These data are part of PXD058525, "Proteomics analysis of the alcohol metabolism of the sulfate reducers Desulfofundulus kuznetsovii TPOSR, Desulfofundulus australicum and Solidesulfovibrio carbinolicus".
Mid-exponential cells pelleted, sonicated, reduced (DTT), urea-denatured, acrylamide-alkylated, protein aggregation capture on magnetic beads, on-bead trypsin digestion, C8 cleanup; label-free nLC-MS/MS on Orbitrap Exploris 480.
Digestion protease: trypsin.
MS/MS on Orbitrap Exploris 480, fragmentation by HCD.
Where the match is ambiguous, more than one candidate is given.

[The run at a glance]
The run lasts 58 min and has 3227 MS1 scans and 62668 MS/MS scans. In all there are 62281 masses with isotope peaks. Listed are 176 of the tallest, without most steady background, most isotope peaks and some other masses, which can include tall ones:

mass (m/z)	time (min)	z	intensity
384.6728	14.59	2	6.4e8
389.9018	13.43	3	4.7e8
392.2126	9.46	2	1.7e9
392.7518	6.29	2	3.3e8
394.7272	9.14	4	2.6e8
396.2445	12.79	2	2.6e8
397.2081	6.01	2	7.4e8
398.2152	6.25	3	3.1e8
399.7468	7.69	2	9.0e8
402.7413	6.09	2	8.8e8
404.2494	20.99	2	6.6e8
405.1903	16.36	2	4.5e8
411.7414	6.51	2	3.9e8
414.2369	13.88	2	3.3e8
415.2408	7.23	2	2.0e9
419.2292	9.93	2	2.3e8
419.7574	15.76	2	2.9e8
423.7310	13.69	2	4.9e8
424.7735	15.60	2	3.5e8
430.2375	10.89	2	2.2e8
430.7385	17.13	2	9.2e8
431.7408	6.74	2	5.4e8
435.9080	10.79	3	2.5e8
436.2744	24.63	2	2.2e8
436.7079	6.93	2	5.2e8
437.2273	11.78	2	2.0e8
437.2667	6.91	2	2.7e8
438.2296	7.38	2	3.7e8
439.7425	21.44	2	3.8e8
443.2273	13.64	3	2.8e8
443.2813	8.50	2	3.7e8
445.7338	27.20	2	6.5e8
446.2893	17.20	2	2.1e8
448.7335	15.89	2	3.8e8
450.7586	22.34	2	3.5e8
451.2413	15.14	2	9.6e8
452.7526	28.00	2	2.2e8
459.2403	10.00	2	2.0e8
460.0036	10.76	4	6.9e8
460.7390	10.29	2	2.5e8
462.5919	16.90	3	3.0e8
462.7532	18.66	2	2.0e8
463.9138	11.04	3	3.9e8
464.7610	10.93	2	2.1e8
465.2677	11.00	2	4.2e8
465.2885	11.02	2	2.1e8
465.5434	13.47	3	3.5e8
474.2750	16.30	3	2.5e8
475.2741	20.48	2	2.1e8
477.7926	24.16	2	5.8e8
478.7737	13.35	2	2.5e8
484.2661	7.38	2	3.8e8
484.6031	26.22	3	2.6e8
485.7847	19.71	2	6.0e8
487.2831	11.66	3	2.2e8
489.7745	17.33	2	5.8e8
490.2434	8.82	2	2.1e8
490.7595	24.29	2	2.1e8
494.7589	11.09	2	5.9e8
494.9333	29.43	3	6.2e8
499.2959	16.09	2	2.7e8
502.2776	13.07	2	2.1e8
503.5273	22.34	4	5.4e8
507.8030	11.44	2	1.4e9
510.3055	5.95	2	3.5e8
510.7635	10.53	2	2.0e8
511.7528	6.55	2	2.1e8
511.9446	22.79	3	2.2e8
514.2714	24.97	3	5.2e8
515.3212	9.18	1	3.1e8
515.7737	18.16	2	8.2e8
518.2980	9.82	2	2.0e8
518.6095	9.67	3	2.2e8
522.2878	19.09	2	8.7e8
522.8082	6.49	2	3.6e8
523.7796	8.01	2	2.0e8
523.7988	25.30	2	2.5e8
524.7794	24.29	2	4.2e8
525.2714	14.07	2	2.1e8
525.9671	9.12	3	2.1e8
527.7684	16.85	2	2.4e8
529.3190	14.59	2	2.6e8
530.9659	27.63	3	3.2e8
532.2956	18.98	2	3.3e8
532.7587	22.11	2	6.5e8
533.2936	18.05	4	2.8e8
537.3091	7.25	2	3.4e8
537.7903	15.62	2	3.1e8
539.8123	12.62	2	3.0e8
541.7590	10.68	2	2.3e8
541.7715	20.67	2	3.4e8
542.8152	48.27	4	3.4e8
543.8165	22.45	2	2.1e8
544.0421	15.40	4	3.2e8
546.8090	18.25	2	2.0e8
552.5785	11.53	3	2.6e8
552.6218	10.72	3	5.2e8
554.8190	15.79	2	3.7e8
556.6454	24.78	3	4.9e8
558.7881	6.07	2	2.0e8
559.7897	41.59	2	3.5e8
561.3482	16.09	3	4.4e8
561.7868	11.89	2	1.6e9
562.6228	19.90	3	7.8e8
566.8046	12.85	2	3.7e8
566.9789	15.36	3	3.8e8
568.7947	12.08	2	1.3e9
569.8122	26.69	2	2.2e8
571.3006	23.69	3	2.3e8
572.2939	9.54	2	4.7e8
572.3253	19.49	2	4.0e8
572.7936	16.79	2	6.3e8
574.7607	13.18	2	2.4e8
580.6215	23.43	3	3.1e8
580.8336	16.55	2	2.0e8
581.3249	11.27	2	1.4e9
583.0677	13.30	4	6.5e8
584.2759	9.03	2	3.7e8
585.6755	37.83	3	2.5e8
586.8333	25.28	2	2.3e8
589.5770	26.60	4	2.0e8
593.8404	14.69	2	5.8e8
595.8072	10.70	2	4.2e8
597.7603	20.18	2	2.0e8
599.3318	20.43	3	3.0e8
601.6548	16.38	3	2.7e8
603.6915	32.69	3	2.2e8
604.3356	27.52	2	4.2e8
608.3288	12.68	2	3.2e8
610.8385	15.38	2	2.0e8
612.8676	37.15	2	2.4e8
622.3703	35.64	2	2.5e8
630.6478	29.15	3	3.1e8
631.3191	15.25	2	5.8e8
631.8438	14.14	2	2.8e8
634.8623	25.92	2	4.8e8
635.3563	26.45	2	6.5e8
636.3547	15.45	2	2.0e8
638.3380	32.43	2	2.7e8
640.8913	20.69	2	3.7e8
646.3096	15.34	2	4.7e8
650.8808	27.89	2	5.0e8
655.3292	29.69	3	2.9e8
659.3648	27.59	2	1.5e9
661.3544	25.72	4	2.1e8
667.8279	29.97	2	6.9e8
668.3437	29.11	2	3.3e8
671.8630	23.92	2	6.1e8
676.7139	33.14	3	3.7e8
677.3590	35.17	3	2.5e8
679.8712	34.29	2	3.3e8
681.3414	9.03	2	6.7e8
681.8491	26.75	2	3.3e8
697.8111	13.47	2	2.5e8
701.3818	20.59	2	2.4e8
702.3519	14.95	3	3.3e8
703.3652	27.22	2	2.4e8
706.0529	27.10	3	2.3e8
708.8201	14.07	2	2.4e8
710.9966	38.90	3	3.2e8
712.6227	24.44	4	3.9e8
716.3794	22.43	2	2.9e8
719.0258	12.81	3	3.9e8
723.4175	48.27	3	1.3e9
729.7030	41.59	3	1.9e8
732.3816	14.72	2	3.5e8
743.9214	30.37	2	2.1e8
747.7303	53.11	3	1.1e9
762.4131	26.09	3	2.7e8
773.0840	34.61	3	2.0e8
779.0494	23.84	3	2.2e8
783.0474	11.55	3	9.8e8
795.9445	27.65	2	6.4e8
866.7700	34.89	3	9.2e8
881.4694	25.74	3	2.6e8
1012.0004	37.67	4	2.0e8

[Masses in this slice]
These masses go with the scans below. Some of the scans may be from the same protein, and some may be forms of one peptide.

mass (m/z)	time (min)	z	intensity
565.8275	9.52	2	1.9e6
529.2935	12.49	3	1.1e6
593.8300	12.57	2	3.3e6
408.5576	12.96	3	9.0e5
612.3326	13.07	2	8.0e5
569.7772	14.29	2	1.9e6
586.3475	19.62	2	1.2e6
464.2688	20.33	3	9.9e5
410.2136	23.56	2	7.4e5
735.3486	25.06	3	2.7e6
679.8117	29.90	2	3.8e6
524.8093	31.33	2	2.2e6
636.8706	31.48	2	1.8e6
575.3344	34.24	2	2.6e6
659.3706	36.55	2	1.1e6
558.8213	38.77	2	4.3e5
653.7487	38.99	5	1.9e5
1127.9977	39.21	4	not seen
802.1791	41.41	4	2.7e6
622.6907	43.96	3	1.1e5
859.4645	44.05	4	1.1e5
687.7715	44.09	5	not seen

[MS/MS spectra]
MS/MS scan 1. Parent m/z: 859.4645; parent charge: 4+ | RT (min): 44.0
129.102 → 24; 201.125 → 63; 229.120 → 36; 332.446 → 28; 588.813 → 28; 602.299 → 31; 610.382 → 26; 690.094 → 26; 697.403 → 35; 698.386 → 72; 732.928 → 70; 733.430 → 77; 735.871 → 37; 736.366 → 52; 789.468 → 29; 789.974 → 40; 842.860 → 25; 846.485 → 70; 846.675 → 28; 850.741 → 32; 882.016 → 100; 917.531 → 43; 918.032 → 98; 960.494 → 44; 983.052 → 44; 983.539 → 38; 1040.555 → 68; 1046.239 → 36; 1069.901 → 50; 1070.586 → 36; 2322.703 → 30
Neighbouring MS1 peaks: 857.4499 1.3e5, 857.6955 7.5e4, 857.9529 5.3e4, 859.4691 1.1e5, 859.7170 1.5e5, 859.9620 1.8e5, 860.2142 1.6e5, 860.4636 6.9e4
Ion assignments: y5 = 610.382; y13^2 = 697.403; y14^2 +A = 732.928; y15^2 +L = 789.468; y16^2 +N = 846.485; y17^2 +A = 882.016; y18^2 +A = 917.531; y19^2 +M = 983.052; y20^2 +D = 1040.555; b2 +DL = 229.120; b6 = 698.386; b13^2 = 735.871; a2 = 201.125; y14^2 isotope = 733.430; y15^2 isotope = 789.974
Candidate peptides:
- DLAELRPFLDGQDMAANLAASVAAIRDKGIHR (90%)
Protein: Uncharacterized protein (C3Y92_15925, A0A4P6HN19, Solidesulfovibrio carbinolicus)

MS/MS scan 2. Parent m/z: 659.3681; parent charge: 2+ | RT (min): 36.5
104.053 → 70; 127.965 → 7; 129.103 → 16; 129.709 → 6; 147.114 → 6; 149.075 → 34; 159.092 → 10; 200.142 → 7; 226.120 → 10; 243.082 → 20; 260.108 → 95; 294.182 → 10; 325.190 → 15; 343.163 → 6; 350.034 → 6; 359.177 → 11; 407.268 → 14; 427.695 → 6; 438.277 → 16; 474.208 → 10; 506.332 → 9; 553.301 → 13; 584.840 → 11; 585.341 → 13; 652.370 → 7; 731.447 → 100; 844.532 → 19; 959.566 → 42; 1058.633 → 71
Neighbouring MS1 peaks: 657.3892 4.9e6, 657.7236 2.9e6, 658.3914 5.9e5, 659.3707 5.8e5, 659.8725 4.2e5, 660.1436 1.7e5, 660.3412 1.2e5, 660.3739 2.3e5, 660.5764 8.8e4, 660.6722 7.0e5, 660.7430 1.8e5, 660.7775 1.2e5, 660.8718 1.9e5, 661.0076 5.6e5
Ion assignments: y1 +K = 147.114; y2 +F = 294.182; y3 +L = 407.268; y4 +V = 506.332; y6 +PQ = 731.447; y7 +I = 844.532; y8 +D = 959.566; y9 +V = 1058.633; b2 +MQ = 260.108; b3 +V = 359.177; b4 +D = 474.208; y1-H2O = 129.103; y10-H2O^2 = 584.840; y10-NH3^2 = 585.341; b2-NH3 = 243.082; internal PQ = 226.120; internal PQV = 325.190; internal QVD = 343.163; internal IPQV = 438.277; immonium M = 104.053
Candidate peptides:
- MQVDIPQVLFK (99%)
Protein: NADH-quinone oxidoreductase subunit F (C3Y92_14360, A0A4P6HMC8, Solidesulfovibrio carbinolicus)

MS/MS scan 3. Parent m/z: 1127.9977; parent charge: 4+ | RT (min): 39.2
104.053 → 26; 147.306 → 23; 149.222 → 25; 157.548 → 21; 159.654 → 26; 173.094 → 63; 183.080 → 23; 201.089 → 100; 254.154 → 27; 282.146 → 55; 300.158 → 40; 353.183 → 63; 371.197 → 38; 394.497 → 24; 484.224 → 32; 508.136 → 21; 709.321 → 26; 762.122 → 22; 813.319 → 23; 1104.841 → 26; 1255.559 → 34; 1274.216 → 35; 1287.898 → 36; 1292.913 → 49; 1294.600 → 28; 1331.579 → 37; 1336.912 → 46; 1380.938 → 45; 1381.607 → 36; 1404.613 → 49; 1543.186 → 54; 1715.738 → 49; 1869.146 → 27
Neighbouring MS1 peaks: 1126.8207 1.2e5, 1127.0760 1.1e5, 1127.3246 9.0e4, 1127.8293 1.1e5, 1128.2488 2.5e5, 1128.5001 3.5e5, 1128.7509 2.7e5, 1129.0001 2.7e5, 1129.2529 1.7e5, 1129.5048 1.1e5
Ion assignments: none
Candidate peptides: none found

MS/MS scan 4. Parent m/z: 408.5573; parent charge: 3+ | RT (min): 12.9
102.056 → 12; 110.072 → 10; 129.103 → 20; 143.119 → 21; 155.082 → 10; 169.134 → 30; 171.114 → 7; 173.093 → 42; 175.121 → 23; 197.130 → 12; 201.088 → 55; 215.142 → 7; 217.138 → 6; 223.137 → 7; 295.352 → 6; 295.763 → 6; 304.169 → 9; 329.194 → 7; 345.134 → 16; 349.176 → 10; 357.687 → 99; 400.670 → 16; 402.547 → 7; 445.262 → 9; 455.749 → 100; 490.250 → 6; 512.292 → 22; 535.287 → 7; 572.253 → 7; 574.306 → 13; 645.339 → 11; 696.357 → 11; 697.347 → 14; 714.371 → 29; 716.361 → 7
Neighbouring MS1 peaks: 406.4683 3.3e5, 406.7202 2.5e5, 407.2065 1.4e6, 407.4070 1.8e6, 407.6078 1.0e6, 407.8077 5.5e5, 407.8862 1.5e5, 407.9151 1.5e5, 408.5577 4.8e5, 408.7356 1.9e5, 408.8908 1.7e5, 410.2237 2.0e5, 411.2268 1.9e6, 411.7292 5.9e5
Ion assignments: y1 +R = 175.121; y3 +NR = 445.262; y3^2 = 223.137; y6 +PGD = 714.371; y6^2 = 357.687; y8^2 +PV = 455.749; y8^3 = 304.169; y9^2 +L = 512.292; b2 +AE = 201.088; y6-H2O = 696.357; y6-NH3 = 697.347; y6-NH3^2 = 349.176; a2 = 173.093; internal PG = 155.082; internal PV-CO = 169.134; internal PV = 197.130; immonium E = 102.056
Candidate peptides:
- AELPVPGDNRR (99%)
Protein: Demethylmenaquinone methyltransferase (menG, A0A4P6HJ48, Solidesulfovibrio carbinolicus)

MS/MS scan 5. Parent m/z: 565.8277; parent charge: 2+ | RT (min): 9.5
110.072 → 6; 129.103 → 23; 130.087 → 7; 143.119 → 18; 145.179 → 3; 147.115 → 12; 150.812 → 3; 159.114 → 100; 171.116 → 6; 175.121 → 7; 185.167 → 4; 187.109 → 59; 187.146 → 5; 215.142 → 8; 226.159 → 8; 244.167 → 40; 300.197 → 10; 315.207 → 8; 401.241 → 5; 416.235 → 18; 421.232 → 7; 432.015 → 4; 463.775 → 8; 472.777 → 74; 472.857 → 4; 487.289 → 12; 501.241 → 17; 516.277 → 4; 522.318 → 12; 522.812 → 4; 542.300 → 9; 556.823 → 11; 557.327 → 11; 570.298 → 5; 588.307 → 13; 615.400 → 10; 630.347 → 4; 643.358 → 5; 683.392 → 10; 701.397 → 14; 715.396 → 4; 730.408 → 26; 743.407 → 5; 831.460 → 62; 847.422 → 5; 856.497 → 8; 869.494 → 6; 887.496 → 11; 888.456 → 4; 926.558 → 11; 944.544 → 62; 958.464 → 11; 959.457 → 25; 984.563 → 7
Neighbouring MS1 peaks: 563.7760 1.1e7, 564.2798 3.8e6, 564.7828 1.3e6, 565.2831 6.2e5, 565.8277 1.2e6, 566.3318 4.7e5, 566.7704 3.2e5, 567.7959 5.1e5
Ion assignments: y1 +K = 147.115; y2 +P = 244.167; y3 +A = 315.207; y5 +AT = 487.289; y7 +DK = 730.408; y8 +T = 831.460; y8^2 = 416.235; y9 +L = 944.544; y9^2 = 472.777; y10^2 +V = 522.318; b2 +SV = 187.109; b3 +L = 300.197; b4 +T = 401.241; b7 +DKA = 715.396; b9 +TA = 887.496; y1-H2O = 129.103; y1-NH3 = 130.087; y9-H2O^2 = 463.775; a2 = 159.114; precursor-H2O^2 = 556.823; internal LT-CO = 187.146; internal LT = 215.142; precursor-H2O^2 isotope = 557.327
Candidate peptides:
- SVLTDKATAPK (99%)
Protein: tRNA (N6-threonylcarbamoyladenosine(37)-N6)-methyltransferase TrmO (tsaA, A0A4P6HJC3, Solidesulfovibrio carbinolicus)

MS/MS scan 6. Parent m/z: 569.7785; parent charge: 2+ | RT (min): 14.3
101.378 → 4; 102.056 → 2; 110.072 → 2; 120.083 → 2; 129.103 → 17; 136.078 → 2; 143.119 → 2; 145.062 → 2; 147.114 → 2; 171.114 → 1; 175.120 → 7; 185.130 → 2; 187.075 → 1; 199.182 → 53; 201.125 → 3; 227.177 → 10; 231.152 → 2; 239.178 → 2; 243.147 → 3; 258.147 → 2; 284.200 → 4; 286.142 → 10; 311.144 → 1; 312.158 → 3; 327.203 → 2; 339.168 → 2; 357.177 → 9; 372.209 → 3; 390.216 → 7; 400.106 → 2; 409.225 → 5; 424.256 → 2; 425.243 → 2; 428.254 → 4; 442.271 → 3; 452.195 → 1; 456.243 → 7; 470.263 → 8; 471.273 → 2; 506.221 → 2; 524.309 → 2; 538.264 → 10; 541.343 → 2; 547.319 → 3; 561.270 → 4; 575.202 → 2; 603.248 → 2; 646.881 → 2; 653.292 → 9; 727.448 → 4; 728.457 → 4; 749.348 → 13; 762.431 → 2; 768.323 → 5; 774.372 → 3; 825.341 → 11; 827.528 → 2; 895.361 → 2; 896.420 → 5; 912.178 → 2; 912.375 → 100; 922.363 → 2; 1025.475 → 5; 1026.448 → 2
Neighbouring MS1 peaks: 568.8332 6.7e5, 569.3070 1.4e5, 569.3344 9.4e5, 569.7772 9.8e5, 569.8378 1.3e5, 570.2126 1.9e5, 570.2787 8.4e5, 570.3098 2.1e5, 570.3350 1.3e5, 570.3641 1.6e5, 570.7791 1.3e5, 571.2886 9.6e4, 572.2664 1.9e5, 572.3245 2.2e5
Ion assignments: y1 +R = 175.120; y3 +AY = 409.225; y4 +E = 538.264; y5 +D = 653.292; y6 +D = 768.323; y7 +G = 825.341; y8 +S = 912.375; b2 +LI = 227.177; a2 = 199.182; internal SG = 145.062; internal IS = 201.125; internal ISG = 258.147; immonium E = 102.056; immonium Y = 136.078
Candidate peptides:
- LISGDDEAYR (99%)
Protein: Demethylmenaquinone methyltransferase (menG, A0A4P6HJ48, Solidesulfovibrio carbinolicus)

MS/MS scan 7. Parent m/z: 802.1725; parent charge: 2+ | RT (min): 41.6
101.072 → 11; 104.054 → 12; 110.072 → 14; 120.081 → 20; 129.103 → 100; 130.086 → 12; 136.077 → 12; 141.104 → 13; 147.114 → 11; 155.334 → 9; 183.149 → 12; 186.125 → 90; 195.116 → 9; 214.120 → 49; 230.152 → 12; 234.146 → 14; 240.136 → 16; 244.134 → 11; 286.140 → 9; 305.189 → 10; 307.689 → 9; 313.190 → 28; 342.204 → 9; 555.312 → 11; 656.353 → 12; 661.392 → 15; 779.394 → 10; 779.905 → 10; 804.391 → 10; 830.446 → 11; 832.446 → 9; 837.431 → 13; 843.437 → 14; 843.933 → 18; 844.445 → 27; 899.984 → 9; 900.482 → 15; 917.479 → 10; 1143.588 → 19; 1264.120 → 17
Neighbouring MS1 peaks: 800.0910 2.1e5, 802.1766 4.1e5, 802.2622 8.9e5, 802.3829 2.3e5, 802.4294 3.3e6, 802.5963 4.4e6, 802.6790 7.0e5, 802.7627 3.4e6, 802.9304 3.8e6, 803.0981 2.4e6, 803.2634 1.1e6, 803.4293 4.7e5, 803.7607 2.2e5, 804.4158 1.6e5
Ion assignments: none
Candidate peptides: none found

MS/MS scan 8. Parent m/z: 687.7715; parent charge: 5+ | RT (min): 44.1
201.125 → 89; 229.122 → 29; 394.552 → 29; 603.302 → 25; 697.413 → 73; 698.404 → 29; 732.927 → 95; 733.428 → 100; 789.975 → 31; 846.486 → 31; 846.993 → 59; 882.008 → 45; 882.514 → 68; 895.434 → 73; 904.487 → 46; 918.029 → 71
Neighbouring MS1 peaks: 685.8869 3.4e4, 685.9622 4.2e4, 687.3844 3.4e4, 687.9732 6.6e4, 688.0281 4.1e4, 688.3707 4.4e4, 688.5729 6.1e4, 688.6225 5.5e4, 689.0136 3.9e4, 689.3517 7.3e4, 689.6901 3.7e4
Same neutral mass as scan 1, in a different charge state and at about the same time. Recurring here: scan 1's b2, y13^2, y14^2, y16^2 and y17^2.
Ion assignments: y13^2 = 697.413; y14^2 +A = 732.927; y16^2 +NL = 846.486; y17^2 +A = 882.008; b2 +DL = 229.122; a2 = 201.125; y14^2 isotope = 733.428; y16^2 isotope = 846.993; y17^2 isotope = 882.514
Candidate peptides:
- DLAELRPFLDGQDMAANLAASVAAIRDKGIHR (60%)
Protein: Uncharacterized protein (C3Y92_15925, A0A4P6HN19, Solidesulfovibrio carbinolicus), if the peptide is right

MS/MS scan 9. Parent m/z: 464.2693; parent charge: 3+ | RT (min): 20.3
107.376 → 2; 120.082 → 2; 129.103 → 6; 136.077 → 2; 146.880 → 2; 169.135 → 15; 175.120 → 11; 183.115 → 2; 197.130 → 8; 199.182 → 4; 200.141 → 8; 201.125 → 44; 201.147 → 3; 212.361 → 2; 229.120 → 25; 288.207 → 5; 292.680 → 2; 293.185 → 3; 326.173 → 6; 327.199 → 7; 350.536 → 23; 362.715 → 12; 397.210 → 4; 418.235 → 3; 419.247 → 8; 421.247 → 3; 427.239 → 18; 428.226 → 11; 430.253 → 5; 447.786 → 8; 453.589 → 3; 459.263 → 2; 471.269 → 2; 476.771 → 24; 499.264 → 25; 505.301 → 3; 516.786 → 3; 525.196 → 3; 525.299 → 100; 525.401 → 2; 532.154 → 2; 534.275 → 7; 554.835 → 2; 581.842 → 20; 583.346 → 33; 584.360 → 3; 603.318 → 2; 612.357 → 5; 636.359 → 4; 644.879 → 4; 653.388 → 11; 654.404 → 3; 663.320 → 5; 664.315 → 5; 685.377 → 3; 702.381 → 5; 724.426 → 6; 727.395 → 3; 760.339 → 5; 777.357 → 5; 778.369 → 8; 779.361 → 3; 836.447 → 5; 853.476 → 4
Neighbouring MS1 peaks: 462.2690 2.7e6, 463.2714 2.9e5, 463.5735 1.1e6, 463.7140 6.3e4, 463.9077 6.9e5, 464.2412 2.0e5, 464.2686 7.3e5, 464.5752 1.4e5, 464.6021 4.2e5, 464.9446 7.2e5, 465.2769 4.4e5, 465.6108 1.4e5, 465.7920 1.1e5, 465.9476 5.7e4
Ion assignments: y1 +R = 175.120; y6 = 653.388; y6^2 = 327.199; y7 +A = 724.426; y7^2 = 362.715; y8 +E = 853.476; y8^2 = 427.239; y9^2 +V = 476.771; y10^2 +P = 525.299; y10^3 = 350.536; y11^2 +L = 581.842; b2 +DI = 229.120; y6-NH3 = 636.359; y8-NH3 = 836.447; y8-H2O^2 = 418.235; y10-NH3^2 = 516.786; b4-H2O = 421.247; a2 = 201.125; internal PV-CO = 169.135; internal PV = 197.130; internal PVE = 326.173; internal PVEA = 397.210
Candidate peptides:
- DILPVEAPAGRPR (99%)
Protein: Uncharacterized protein (C3Y92_15925, A0A4P6HN19, Solidesulfovibrio carbinolicus)
Likely co-fragmented peptide: GRVDAINEDMLR (3+, m/z 463.57): y2 = 288.207; y3 = 419.247; b4 = 428.226; b5 = 499.264; y4 = 534.275; y5 = 663.320; y6 = 777.357

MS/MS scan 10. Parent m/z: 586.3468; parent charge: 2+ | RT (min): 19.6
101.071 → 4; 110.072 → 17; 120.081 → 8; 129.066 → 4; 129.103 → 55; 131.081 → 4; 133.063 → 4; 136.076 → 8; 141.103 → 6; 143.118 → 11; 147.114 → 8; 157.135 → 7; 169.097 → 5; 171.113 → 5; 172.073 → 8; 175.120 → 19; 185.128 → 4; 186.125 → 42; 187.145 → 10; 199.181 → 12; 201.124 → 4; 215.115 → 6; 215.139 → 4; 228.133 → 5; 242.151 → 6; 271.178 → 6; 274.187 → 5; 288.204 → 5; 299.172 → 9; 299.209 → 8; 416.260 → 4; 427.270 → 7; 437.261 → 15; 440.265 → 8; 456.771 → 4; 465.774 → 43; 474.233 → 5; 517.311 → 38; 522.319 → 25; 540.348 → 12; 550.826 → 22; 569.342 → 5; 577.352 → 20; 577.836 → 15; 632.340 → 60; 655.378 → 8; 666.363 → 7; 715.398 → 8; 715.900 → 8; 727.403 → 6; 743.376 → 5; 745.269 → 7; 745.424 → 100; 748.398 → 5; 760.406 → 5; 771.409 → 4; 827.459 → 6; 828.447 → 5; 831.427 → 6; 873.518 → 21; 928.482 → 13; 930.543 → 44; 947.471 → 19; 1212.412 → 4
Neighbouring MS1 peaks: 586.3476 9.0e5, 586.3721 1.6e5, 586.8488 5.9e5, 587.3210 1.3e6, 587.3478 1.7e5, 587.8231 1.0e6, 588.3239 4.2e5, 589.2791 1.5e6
Ion assignments: y1 +R = 175.120; y4 +ALG = 416.260; y5 +T = 517.311; y6 +D = 632.340; y7 +L = 745.424; y8 +K = 873.518; y8^2 = 437.261; y9 +G = 930.543; y9^2 = 465.774; y10^2 +L = 522.319; y11^2 +G = 550.826; b2 +AG = 129.066; b3 +L = 242.151; b4 +G = 299.172; b5 +K = 427.270; b6 +L = 540.348; b7 +D = 655.378; b9 +TA = 827.459; y2-NH3 = 215.115; y7-H2O = 727.403; y9-H2O^2 = 456.771; a2 = 101.071; a4 = 271.178; precursor-NH3^2 = 577.836; internal GL-CO = 143.118; internal AL-CO = 157.135; internal GL = 171.113; internal AL = 185.128; internal GK = 186.125; internal GLG = 228.133; internal LGK = 299.209
Candidate peptides:
- AGLGKLDTALGR (99%)
Protein: Demethylmenaquinone methyltransferase (menG, A0A4P6HJ48, Solidesulfovibrio carbinolicus)

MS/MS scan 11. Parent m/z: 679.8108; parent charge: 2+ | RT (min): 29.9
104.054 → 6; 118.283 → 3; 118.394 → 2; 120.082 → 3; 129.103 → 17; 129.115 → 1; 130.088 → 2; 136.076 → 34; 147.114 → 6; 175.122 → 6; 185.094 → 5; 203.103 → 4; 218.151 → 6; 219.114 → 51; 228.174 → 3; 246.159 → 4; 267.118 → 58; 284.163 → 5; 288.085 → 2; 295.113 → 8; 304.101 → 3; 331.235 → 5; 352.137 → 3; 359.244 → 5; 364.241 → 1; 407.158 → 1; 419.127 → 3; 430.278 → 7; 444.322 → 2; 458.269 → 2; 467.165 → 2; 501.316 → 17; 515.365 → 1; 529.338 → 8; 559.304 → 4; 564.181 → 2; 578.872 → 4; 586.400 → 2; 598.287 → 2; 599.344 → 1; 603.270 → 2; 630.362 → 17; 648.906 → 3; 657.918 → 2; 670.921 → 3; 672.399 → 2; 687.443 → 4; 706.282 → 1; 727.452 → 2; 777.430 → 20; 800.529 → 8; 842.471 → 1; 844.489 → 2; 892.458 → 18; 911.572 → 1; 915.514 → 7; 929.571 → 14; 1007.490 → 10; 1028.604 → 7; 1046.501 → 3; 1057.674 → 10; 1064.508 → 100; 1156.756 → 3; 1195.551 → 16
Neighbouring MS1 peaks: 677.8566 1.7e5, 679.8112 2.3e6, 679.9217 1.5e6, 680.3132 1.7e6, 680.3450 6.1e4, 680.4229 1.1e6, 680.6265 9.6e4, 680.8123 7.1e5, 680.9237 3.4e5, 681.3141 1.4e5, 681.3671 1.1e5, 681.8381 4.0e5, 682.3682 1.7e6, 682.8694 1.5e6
Ion assignments: y1 +R = 175.122; y2 +A = 246.159; y3 +L = 359.244; y4 +A = 430.278; y5 +A = 501.316; y6 +E = 630.362; y7 +F = 777.430; y8 +D = 892.458; y9 +D = 1007.490; y10 +G = 1064.508; y11 +M = 1195.551; y11^2 = 598.287; b2 +YM = 295.113; b3 +G = 352.137; b4 +D = 467.165; y10-H2O = 1046.501; b5-H2O = 564.181; a2 = 267.118; internal GDD = 288.085; internal MGD = 304.101; internal MGDD = 419.127; immonium M = 104.054; immonium F = 120.082; immonium R = 129.115; immonium Y = 136.076
Candidate peptides:
- YMGDDFEAALAR (99%)
Protein: Chemotaxis protein CheW (C3Y92_05200, A0A4P6HL87, Solidesulfovibrio carbinolicus)

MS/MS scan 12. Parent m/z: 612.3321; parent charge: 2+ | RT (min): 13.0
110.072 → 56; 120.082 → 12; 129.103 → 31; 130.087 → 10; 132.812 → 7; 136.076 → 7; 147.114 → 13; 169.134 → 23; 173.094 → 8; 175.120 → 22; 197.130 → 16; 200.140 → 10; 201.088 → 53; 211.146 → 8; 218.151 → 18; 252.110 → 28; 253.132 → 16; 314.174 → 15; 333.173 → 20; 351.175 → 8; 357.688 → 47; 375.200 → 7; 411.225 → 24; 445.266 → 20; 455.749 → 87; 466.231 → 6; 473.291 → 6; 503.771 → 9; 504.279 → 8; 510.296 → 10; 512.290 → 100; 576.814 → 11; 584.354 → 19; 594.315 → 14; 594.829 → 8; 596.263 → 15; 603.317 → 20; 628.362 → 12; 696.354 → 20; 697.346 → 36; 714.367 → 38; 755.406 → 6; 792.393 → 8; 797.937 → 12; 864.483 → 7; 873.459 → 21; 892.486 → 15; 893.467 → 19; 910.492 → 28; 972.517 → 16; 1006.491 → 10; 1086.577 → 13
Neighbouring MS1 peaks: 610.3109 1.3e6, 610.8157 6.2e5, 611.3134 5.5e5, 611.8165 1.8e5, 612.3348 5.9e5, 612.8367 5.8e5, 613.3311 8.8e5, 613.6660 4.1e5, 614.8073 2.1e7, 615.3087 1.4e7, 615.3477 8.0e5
The same neutral mass as scan 4, in a different charge state and at about the same time. Shared peaks include scan 4's b2, y1, y3, y6, y6^2, y8^2 and y9^2.
Ion assignments: y1 +R = 175.120; y3 +NR = 445.266; y6 +PGD = 714.367; y6^2 = 357.688; y8 +PV = 910.492; y8^2 = 455.749; y9^2 +L = 512.290; y10^2 +E = 576.814; b2 +AE = 201.088; b3 +L = 314.174; b4 +P = 411.225; b5 +V = 510.296; y6-H2O = 696.354; y6-NH3 = 697.346; y8-H2O = 892.486; y8-NH3 = 893.467; a2 = 173.094; internal PV-CO = 169.134; internal PV = 197.130; internal LP = 211.146; internal PVPGD = 466.231
Candidate peptides:
- AELPVPGDNRR (99%)
Protein: Demethylmenaquinone methyltransferase (menG, A0A4P6HJ48, Solidesulfovibrio carbinolicus)
Likely co-fragmented peptide: HNVGGMPVVDAK (2+, m/z 612.32): y1 = 147.114; y2 = 218.151; b2 = 252.110; b6 = 596.263; b8 = 792.393; y9 = 873.459; b10 = 1006.491

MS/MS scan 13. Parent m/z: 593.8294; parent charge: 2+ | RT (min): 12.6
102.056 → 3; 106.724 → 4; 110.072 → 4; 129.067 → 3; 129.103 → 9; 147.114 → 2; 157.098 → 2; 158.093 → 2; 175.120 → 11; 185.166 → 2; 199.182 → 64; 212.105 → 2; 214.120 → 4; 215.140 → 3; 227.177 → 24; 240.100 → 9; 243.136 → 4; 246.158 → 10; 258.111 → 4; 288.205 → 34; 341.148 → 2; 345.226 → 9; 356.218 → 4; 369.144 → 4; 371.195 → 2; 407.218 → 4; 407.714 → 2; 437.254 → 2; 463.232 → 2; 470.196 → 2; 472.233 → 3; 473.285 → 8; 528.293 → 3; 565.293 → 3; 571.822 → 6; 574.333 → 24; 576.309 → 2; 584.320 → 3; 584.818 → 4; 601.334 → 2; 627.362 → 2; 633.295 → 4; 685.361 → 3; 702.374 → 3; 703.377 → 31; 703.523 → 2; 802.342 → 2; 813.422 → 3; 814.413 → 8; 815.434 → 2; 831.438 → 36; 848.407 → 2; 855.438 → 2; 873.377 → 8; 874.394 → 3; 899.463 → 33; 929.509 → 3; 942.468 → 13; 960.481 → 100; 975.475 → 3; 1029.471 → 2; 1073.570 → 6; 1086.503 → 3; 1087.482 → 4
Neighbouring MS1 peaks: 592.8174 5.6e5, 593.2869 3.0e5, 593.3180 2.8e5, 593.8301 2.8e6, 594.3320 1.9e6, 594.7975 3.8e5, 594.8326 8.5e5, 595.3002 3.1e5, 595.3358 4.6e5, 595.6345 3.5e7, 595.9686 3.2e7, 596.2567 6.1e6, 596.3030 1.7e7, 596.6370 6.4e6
Ion assignments: y1 +R = 175.120; y2 +A = 246.158; y3 +V = 345.226; y4 +Q = 473.285; y5 +T = 574.333; y6 +E = 703.377; y7 +Q = 831.438; y8 +E = 960.481; y9 +I = 1073.570; b2 +LI = 227.177; b3 +E = 356.218; y1-NH3 = 158.093; y6-H2O = 685.361; y7-H2O = 813.422; y7-NH3 = 814.413; y7-H2O^2 = 407.218; y8-H2O = 942.468; y8-NH3^2 = 472.233; a2 = 199.182; precursor-H2O^2 = 584.818; internal IE-CO = 215.140; internal EQ-H2O = 240.100; internal IE = 243.136; internal EQ = 258.111; internal IEQ = 371.195; immonium E = 102.056
Candidate peptides:
- LIEQETQVAR (99%)
Protein: NADH-quinone oxidoreductase subunit F (C3Y92_14360, A0A4P6HMC8, Solidesulfovibrio carbinolicus)

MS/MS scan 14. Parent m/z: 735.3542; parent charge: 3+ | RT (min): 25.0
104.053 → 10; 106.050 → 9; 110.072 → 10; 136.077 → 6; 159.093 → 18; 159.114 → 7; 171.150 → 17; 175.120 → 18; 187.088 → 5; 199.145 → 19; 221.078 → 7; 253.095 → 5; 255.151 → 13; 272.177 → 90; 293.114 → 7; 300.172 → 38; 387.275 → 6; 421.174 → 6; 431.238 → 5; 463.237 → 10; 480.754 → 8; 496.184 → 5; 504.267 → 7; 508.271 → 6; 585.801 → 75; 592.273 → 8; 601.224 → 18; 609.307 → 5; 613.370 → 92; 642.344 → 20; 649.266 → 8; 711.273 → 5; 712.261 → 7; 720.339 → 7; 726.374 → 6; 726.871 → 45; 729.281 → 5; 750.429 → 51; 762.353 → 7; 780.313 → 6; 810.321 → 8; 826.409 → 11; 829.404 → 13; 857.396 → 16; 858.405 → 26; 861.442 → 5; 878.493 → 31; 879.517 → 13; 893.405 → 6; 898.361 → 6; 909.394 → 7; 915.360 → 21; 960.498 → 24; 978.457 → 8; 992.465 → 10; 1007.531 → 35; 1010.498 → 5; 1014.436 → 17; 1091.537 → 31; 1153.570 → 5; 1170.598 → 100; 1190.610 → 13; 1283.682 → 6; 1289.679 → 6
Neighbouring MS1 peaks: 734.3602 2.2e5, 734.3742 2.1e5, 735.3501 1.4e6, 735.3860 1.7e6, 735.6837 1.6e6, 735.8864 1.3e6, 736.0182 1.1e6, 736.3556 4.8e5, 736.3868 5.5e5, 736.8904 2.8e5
Ion assignments: y1 +S = 106.050; y2 +D = 221.078; y5 +HDQ = 601.224; y6 +Q = 729.281; y7 +W = 915.360; y8 +V = 1014.436; y16^2 = 898.361; b2 +VV = 199.145; b10 = 960.498; b10^2 = 480.754; b11 +M = 1091.537; b12 +V = 1190.610; b13 +V = 1289.679; b18^2 = 992.465; y6-H2O = 711.273; y6-NH3 = 712.261; a2 = 171.150; internal HDQD = 496.184; immonium M = 104.053; immonium H = 110.072; immonium W = 159.093
Candidate peptides:
- VVLPHGGQGDMVVWQHDQDS (90%)
Protein: Uncharacterized protein (C3Y92_15925, A0A4P6HN19, Solidesulfovibrio carbinolicus)

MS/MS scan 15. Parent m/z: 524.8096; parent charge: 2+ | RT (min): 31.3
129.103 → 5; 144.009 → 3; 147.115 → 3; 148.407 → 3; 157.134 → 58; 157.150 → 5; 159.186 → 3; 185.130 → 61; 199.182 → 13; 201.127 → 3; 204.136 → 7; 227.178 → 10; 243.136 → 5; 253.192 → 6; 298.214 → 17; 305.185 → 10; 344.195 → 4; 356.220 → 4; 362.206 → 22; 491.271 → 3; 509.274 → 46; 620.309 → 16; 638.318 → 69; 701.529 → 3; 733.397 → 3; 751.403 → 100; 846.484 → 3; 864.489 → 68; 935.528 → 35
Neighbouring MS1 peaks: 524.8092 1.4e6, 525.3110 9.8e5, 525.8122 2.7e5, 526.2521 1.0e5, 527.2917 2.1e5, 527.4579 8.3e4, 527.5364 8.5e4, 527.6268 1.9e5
Ion assignments: y1 +K = 147.115; y2 +G = 204.136; y3 +T = 305.185; y4 +G = 362.206; y5 +F = 509.274; y6 +E = 638.318; y7 +L = 751.403; y8 +I = 864.489; y9 +A = 935.528; b2 +LA = 185.130; b3 +I = 298.214; y1-H2O = 129.103; y4-H2O = 344.195; y6-H2O = 620.309; y7-H2O = 733.397; y8-H2O = 846.484; a2 = 157.134; internal IL-CO = 199.182; internal IL = 227.178; internal LE = 243.136; internal ILE = 356.220
Candidate peptides:
- LAILEFGTGK (99%)
Protein: Demethylmenaquinone methyltransferase (menG, A0A4P6HJ48, Solidesulfovibrio carbinolicus)

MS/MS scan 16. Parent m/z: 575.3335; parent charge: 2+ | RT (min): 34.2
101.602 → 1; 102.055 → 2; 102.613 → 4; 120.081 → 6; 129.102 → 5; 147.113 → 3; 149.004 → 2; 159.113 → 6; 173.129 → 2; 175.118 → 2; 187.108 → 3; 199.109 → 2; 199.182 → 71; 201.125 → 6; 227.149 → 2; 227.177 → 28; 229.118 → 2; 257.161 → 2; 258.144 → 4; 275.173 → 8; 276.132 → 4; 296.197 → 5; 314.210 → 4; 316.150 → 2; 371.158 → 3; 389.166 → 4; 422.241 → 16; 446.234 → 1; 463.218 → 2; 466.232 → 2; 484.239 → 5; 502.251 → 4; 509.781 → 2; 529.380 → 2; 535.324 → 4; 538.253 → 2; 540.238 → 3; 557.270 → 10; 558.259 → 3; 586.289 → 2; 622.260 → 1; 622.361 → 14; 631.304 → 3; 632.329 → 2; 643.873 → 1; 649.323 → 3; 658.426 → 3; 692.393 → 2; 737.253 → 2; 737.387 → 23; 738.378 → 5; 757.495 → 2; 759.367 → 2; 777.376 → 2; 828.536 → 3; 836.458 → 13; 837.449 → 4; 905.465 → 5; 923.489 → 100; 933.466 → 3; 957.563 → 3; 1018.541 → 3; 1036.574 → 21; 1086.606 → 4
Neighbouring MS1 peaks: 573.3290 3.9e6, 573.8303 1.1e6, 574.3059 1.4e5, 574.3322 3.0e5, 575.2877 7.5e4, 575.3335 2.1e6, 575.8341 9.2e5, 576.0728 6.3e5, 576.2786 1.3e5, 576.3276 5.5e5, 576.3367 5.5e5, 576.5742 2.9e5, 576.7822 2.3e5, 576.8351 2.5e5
Ion assignments: y1 +K = 147.113; y2 +Q = 275.173; y3 +F = 422.241; y4 +L = 535.324; y5 +S = 622.361; y6 +D = 737.387; y7 +V = 836.458; y8 +S = 923.489; y9 +L = 1036.574; b2 +IL = 227.177; b3 +S = 314.210; y1-H2O = 129.102; y2-H2O = 257.161; y2-NH3 = 258.144; y9-H2O^2 = 509.781; b3-H2O = 296.197; a2 = 199.182; internal SV-CO = 159.113; internal LS-CO = 173.129; internal SV = 187.108; internal LS = 201.125; internal DSL = 316.150; internal DSLF = 463.218; immonium F = 120.081
Candidate peptides:
- ILSVDSLFQK (99%)
Protein: Chemotaxis protein CheW (C3Y92_05200, A0A4P6HL87, Solidesulfovibrio carbinolicus)

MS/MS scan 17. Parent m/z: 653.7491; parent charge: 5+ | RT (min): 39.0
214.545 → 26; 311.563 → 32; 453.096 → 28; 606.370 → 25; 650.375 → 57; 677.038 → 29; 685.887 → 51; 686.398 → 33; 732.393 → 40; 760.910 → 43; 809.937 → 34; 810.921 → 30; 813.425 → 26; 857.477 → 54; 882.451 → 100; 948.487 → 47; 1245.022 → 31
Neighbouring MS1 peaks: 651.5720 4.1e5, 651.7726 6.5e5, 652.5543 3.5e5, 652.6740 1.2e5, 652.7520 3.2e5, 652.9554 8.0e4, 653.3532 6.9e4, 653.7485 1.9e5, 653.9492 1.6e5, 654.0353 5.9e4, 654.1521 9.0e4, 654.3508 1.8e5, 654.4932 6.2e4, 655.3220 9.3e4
Ion assignments: y13^2 = 650.375; y14^2 +A = 685.887; b12^2 = 732.393; b13^2 +G = 760.910; b15^2 +QD = 882.451
Candidate peptides:
- HRDLAELRPFLDGQDMAANLAASVAAIRDK (60%)
Protein: Uncharacterized protein (C3Y92_15925, A0A4P6HN19, Solidesulfovibrio carbinolicus), if the peptide is right

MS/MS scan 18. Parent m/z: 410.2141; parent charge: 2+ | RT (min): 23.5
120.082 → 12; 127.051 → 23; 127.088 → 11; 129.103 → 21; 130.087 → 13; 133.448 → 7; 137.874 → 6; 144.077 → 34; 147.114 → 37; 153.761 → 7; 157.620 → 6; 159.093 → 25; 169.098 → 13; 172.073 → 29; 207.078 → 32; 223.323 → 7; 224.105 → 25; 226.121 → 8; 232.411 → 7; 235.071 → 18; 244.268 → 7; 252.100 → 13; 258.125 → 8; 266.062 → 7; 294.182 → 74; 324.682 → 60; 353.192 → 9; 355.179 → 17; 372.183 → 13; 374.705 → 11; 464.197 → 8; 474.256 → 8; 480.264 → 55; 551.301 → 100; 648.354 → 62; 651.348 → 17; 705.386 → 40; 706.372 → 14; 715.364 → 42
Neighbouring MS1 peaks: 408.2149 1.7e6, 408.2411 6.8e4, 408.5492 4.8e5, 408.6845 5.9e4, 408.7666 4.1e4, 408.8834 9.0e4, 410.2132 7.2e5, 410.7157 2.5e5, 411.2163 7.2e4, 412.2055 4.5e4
Ion assignments: y1 +K = 147.114; y2 +F = 294.182; y3 +W = 480.264; y4 +A = 551.301; y5 +P = 648.354; y5^2 = 324.682; y6^2 +G = 353.192; b2 +NG = 172.073; y1-H2O = 129.103; y1-NH3 = 130.087; b3-NH3 = 252.100; a2 = 144.077; internal PA = 169.098; internal GPA = 226.121; internal AW = 258.125; internal PAW = 355.179; immonium F = 120.082; immonium W = 159.093
Candidate peptides:
- NGPAWFK (99%)
Protein: NADH-quinone oxidoreductase subunit F (C3Y92_14360, A0A4P6HMC8, Solidesulfovibrio carbinolicus)

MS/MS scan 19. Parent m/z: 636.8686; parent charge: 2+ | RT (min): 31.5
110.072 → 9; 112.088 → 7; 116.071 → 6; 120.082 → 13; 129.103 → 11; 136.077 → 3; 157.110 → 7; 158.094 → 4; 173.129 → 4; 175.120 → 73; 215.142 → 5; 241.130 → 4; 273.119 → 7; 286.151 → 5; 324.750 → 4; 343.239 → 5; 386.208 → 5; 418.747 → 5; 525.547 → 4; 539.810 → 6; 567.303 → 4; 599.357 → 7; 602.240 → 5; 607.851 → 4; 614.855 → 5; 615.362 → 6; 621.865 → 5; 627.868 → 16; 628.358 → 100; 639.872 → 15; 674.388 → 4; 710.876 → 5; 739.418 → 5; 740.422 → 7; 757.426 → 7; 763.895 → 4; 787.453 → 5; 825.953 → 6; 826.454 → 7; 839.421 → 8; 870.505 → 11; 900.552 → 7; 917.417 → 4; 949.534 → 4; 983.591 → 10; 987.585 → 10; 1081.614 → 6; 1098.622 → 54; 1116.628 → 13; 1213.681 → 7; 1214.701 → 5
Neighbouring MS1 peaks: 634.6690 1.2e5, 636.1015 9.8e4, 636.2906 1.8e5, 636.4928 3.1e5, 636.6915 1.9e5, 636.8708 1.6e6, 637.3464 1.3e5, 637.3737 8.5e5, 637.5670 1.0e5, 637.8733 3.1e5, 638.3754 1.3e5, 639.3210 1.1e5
Ion assignments: y1 +R = 175.120; y6 = 674.388; y8 +LL = 900.552; y9 +S = 987.585; y10 +E = 1116.628; b2 +RE = 286.151; b5 +SLL = 599.357; b7 +GT = 757.426; b8 +L = 870.505; b9 +L = 983.591; b10 +D = 1098.622; y1-H2O = 157.110; y1-NH3 = 158.094; y2-NH3 = 273.119; y3-NH3 = 386.208; b7-H2O = 739.418; precursor-H2O^2 = 627.868; precursor-NH3^2 = 628.358; immonium R-NH3 = 112.088
Candidate peptides:
- RESLLGTLLDR (99%)
Protein: Uncharacterized protein (C3Y92_15925, A0A4P6HN19, Solidesulfovibrio carbinolicus)

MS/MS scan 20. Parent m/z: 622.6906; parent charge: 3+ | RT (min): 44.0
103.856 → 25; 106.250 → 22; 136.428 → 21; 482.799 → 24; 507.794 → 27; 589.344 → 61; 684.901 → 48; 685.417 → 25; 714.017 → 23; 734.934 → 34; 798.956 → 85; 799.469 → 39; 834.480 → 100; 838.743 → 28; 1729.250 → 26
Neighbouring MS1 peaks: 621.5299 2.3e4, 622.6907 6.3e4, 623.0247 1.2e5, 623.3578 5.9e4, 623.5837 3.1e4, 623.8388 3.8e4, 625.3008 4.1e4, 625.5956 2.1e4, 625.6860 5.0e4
Ion assignments: y9^2 = 507.794; y12^2 +LQL = 684.901; y14^2 +EV = 798.956; y15^2 +A = 834.480
Candidate peptides:
- TPAEVLQLVLDADLRGR (90%)
Protein: NADH-quinone oxidoreductase subunit F (C3Y92_14360, A0A4P6HMC8, Solidesulfovibrio carbinolicus)

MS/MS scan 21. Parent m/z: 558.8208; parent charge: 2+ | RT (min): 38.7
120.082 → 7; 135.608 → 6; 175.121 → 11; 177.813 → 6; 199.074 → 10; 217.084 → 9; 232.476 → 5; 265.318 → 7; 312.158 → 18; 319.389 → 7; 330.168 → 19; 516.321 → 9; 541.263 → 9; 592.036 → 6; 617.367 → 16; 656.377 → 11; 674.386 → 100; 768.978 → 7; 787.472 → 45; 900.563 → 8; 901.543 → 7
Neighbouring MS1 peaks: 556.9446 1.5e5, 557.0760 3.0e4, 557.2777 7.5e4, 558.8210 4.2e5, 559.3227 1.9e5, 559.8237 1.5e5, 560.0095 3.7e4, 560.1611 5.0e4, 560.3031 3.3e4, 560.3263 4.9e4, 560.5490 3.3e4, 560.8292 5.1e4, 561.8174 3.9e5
Relative to scan 19, this peptide measures about 156.10 Da lighter. The peaks in common include that scan's y1, y6 and y8.
Ion assignments: y1 +R = 175.121; y4 +LLD = 516.321; y5 +T = 617.367; y6 +G = 674.386; y7 +L = 787.472; y8 +L = 900.563; b2 +ES = 217.084; b3 +L = 330.168; y6-H2O = 656.377; b2-H2O = 199.074; b3-H2O = 312.158
Candidate peptides:
- ESLLGTLLDR (99%)
Protein: Uncharacterized protein (C3Y92_15925, A0A4P6HN19, Solidesulfovibrio carbinolicus)

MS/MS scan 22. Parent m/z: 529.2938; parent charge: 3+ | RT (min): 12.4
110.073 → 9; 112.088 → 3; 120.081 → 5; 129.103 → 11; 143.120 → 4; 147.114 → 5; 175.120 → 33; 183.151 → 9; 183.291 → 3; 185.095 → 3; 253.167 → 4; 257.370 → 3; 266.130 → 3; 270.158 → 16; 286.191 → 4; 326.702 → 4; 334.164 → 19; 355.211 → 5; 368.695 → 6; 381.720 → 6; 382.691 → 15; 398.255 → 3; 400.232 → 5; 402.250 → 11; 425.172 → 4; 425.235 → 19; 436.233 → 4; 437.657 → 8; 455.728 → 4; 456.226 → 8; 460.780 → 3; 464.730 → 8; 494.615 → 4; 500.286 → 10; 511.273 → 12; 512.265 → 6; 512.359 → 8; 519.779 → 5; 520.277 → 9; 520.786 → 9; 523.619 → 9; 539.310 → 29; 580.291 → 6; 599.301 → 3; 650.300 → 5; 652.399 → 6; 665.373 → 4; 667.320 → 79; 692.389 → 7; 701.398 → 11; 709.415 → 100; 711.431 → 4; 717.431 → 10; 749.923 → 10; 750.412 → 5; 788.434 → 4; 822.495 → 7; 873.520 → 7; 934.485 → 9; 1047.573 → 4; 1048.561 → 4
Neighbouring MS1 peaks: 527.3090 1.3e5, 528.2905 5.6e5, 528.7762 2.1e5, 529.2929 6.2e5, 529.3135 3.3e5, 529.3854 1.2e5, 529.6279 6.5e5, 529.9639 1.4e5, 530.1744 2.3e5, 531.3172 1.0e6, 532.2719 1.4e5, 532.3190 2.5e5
Ion assignments: y1 +R = 175.120; y3 +QV = 402.250; y4 +H = 539.310; y4^2 = 270.158; y5 +L = 652.399; y5^2 = 326.702; y6 +G = 709.415; y6^2 = 355.211; y7 +I = 822.495; y12^2 = 701.398; y13^2 +P = 749.923; y13^3 = 500.286; b2 +SP = 185.095; b4 +DR = 456.226; b6 +PN = 667.320; b6^2 = 334.164; b7^2 +P = 382.691; b9 +IG = 934.485; b10 +L = 1047.573; y6-NH3 = 692.389; b6-NH3 = 650.300; precursor-NH3^3 = 523.619; internal HQ = 266.130; internal GLHQ = 436.233; internal PDRPN = 580.291; immonium H = 110.073; immonium R-NH3 = 112.088
Candidate peptides:
- SPDRPNPIGLHQVR (99%)
Protein: tRNA (N6-threonylcarbamoyladenosine(37)-N6)-methyltransferase TrmO (tsaA, A0A4P6HJC3, Solidesulfovibrio carbinolicus)

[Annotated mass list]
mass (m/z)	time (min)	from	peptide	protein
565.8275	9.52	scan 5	SVLTDKATAPK	tsaA
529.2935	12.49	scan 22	SPDRPNPIGLHQVR	tsaA
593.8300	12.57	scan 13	LIEQETQVAR	NADH-quinone oxidoreductase subunit F (A0A4P6HMC8)
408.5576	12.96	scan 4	AELPVPGDNRR	menG
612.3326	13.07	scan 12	AELPVPGDNRR	menG
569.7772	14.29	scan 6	LISGDDEAYR	menG
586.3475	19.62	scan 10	AGLGKLDTALGR	menG
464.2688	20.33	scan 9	DILPVEAPAGRPR	Uncharacterized protein (A0A4P6HN19)
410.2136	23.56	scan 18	NGPAWFK	NADH-quinone oxidoreductase subunit F (A0A4P6HMC8)
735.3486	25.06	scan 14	VVLPHGGQGDMVVWQHDQDS	Uncharacterized protein (A0A4P6HN19)
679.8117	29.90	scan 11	YMGDDFEAALAR	Chemotaxis protein CheW (A0A4P6HL87)
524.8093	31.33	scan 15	LAILEFGTGK	menG
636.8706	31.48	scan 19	RESLLGTLLDR	Uncharacterized protein (A0A4P6HN19)
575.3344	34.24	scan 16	ILSVDSLFQK	Chemotaxis protein CheW (A0A4P6HL87)
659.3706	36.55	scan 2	MQVDIPQVLFK	NADH-quinone oxidoreductase subunit F (A0A4P6HMC8)
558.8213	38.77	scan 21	ESLLGTLLDR	Uncharacterized protein (A0A4P6HN19)
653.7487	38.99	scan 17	HRDLAELRPFLDGQDMAANLAASVAAIRDK (uncertain)	Uncharacterized protein (A0A4P6HN19), if the peptide is right
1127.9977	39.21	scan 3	unlabelled	-
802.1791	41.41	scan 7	unlabelled	-
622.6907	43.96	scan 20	TPAEVLQLVLDADLRGR	NADH-quinone oxidoreductase subunit F (A0A4P6HMC8)
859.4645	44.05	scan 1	DLAELRPFLDGQDMAANLAASVAAIRDKGIHR	Uncharacterized protein (A0A4P6HN19)
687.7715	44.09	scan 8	DLAELRPFLDGQDMAANLAASVAAIRDKGIHR (uncertain)	Uncharacterized protein (A0A4P6HN19), if the peptide is right

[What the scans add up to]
- Scans 1, 9, 14, 19 and 21: 5 peptides of Uncharacterized protein (C3Y92_15925, A0A4P6HN19, Solidesulfovibrio carbinolicus). These scans cover residues 333-356, 359-390 and 418-437 of its 437 residues. Scans 8 and 17 may belong here too.
- Scans 2, 13, 18 and 20: 4 peptides of NADH-quinone oxidoreductase subunit F (C3Y92_14360, A0A4P6HMC8, Solidesulfovibrio carbinolicus). These scans cover residues 1-11, 41-57, 136-145 and 225-231 of its 454 residues.
- Scans 4, 6, 10, 12 and 15: 4 peptides of Demethylmenaquinone methyltransferase (menG, A0A4P6HJ48, Solidesulfovibrio carbinolicus). These scans cover residues 2-12, 91-102, 153-162 and 184-193 of its 238 residues.
- Scans 5 and 22: 2 peptides of tRNA (N6-threonylcarbamoyladenosine(37)-N6)-methyltransferase TrmO (tsaA, A0A4P6HJC3, Solidesulfovibrio carbinolicus). These scans cover residues 13-23 and 87-100 of its 135 residues.
- Scans 11 and 16: 2 peptides of Chemotaxis protein CheW (C3Y92_05200, A0A4P6HL87, Solidesulfovibrio carbinolicus). These scans cover residues 34-45 and 218-227 of its 231 residues.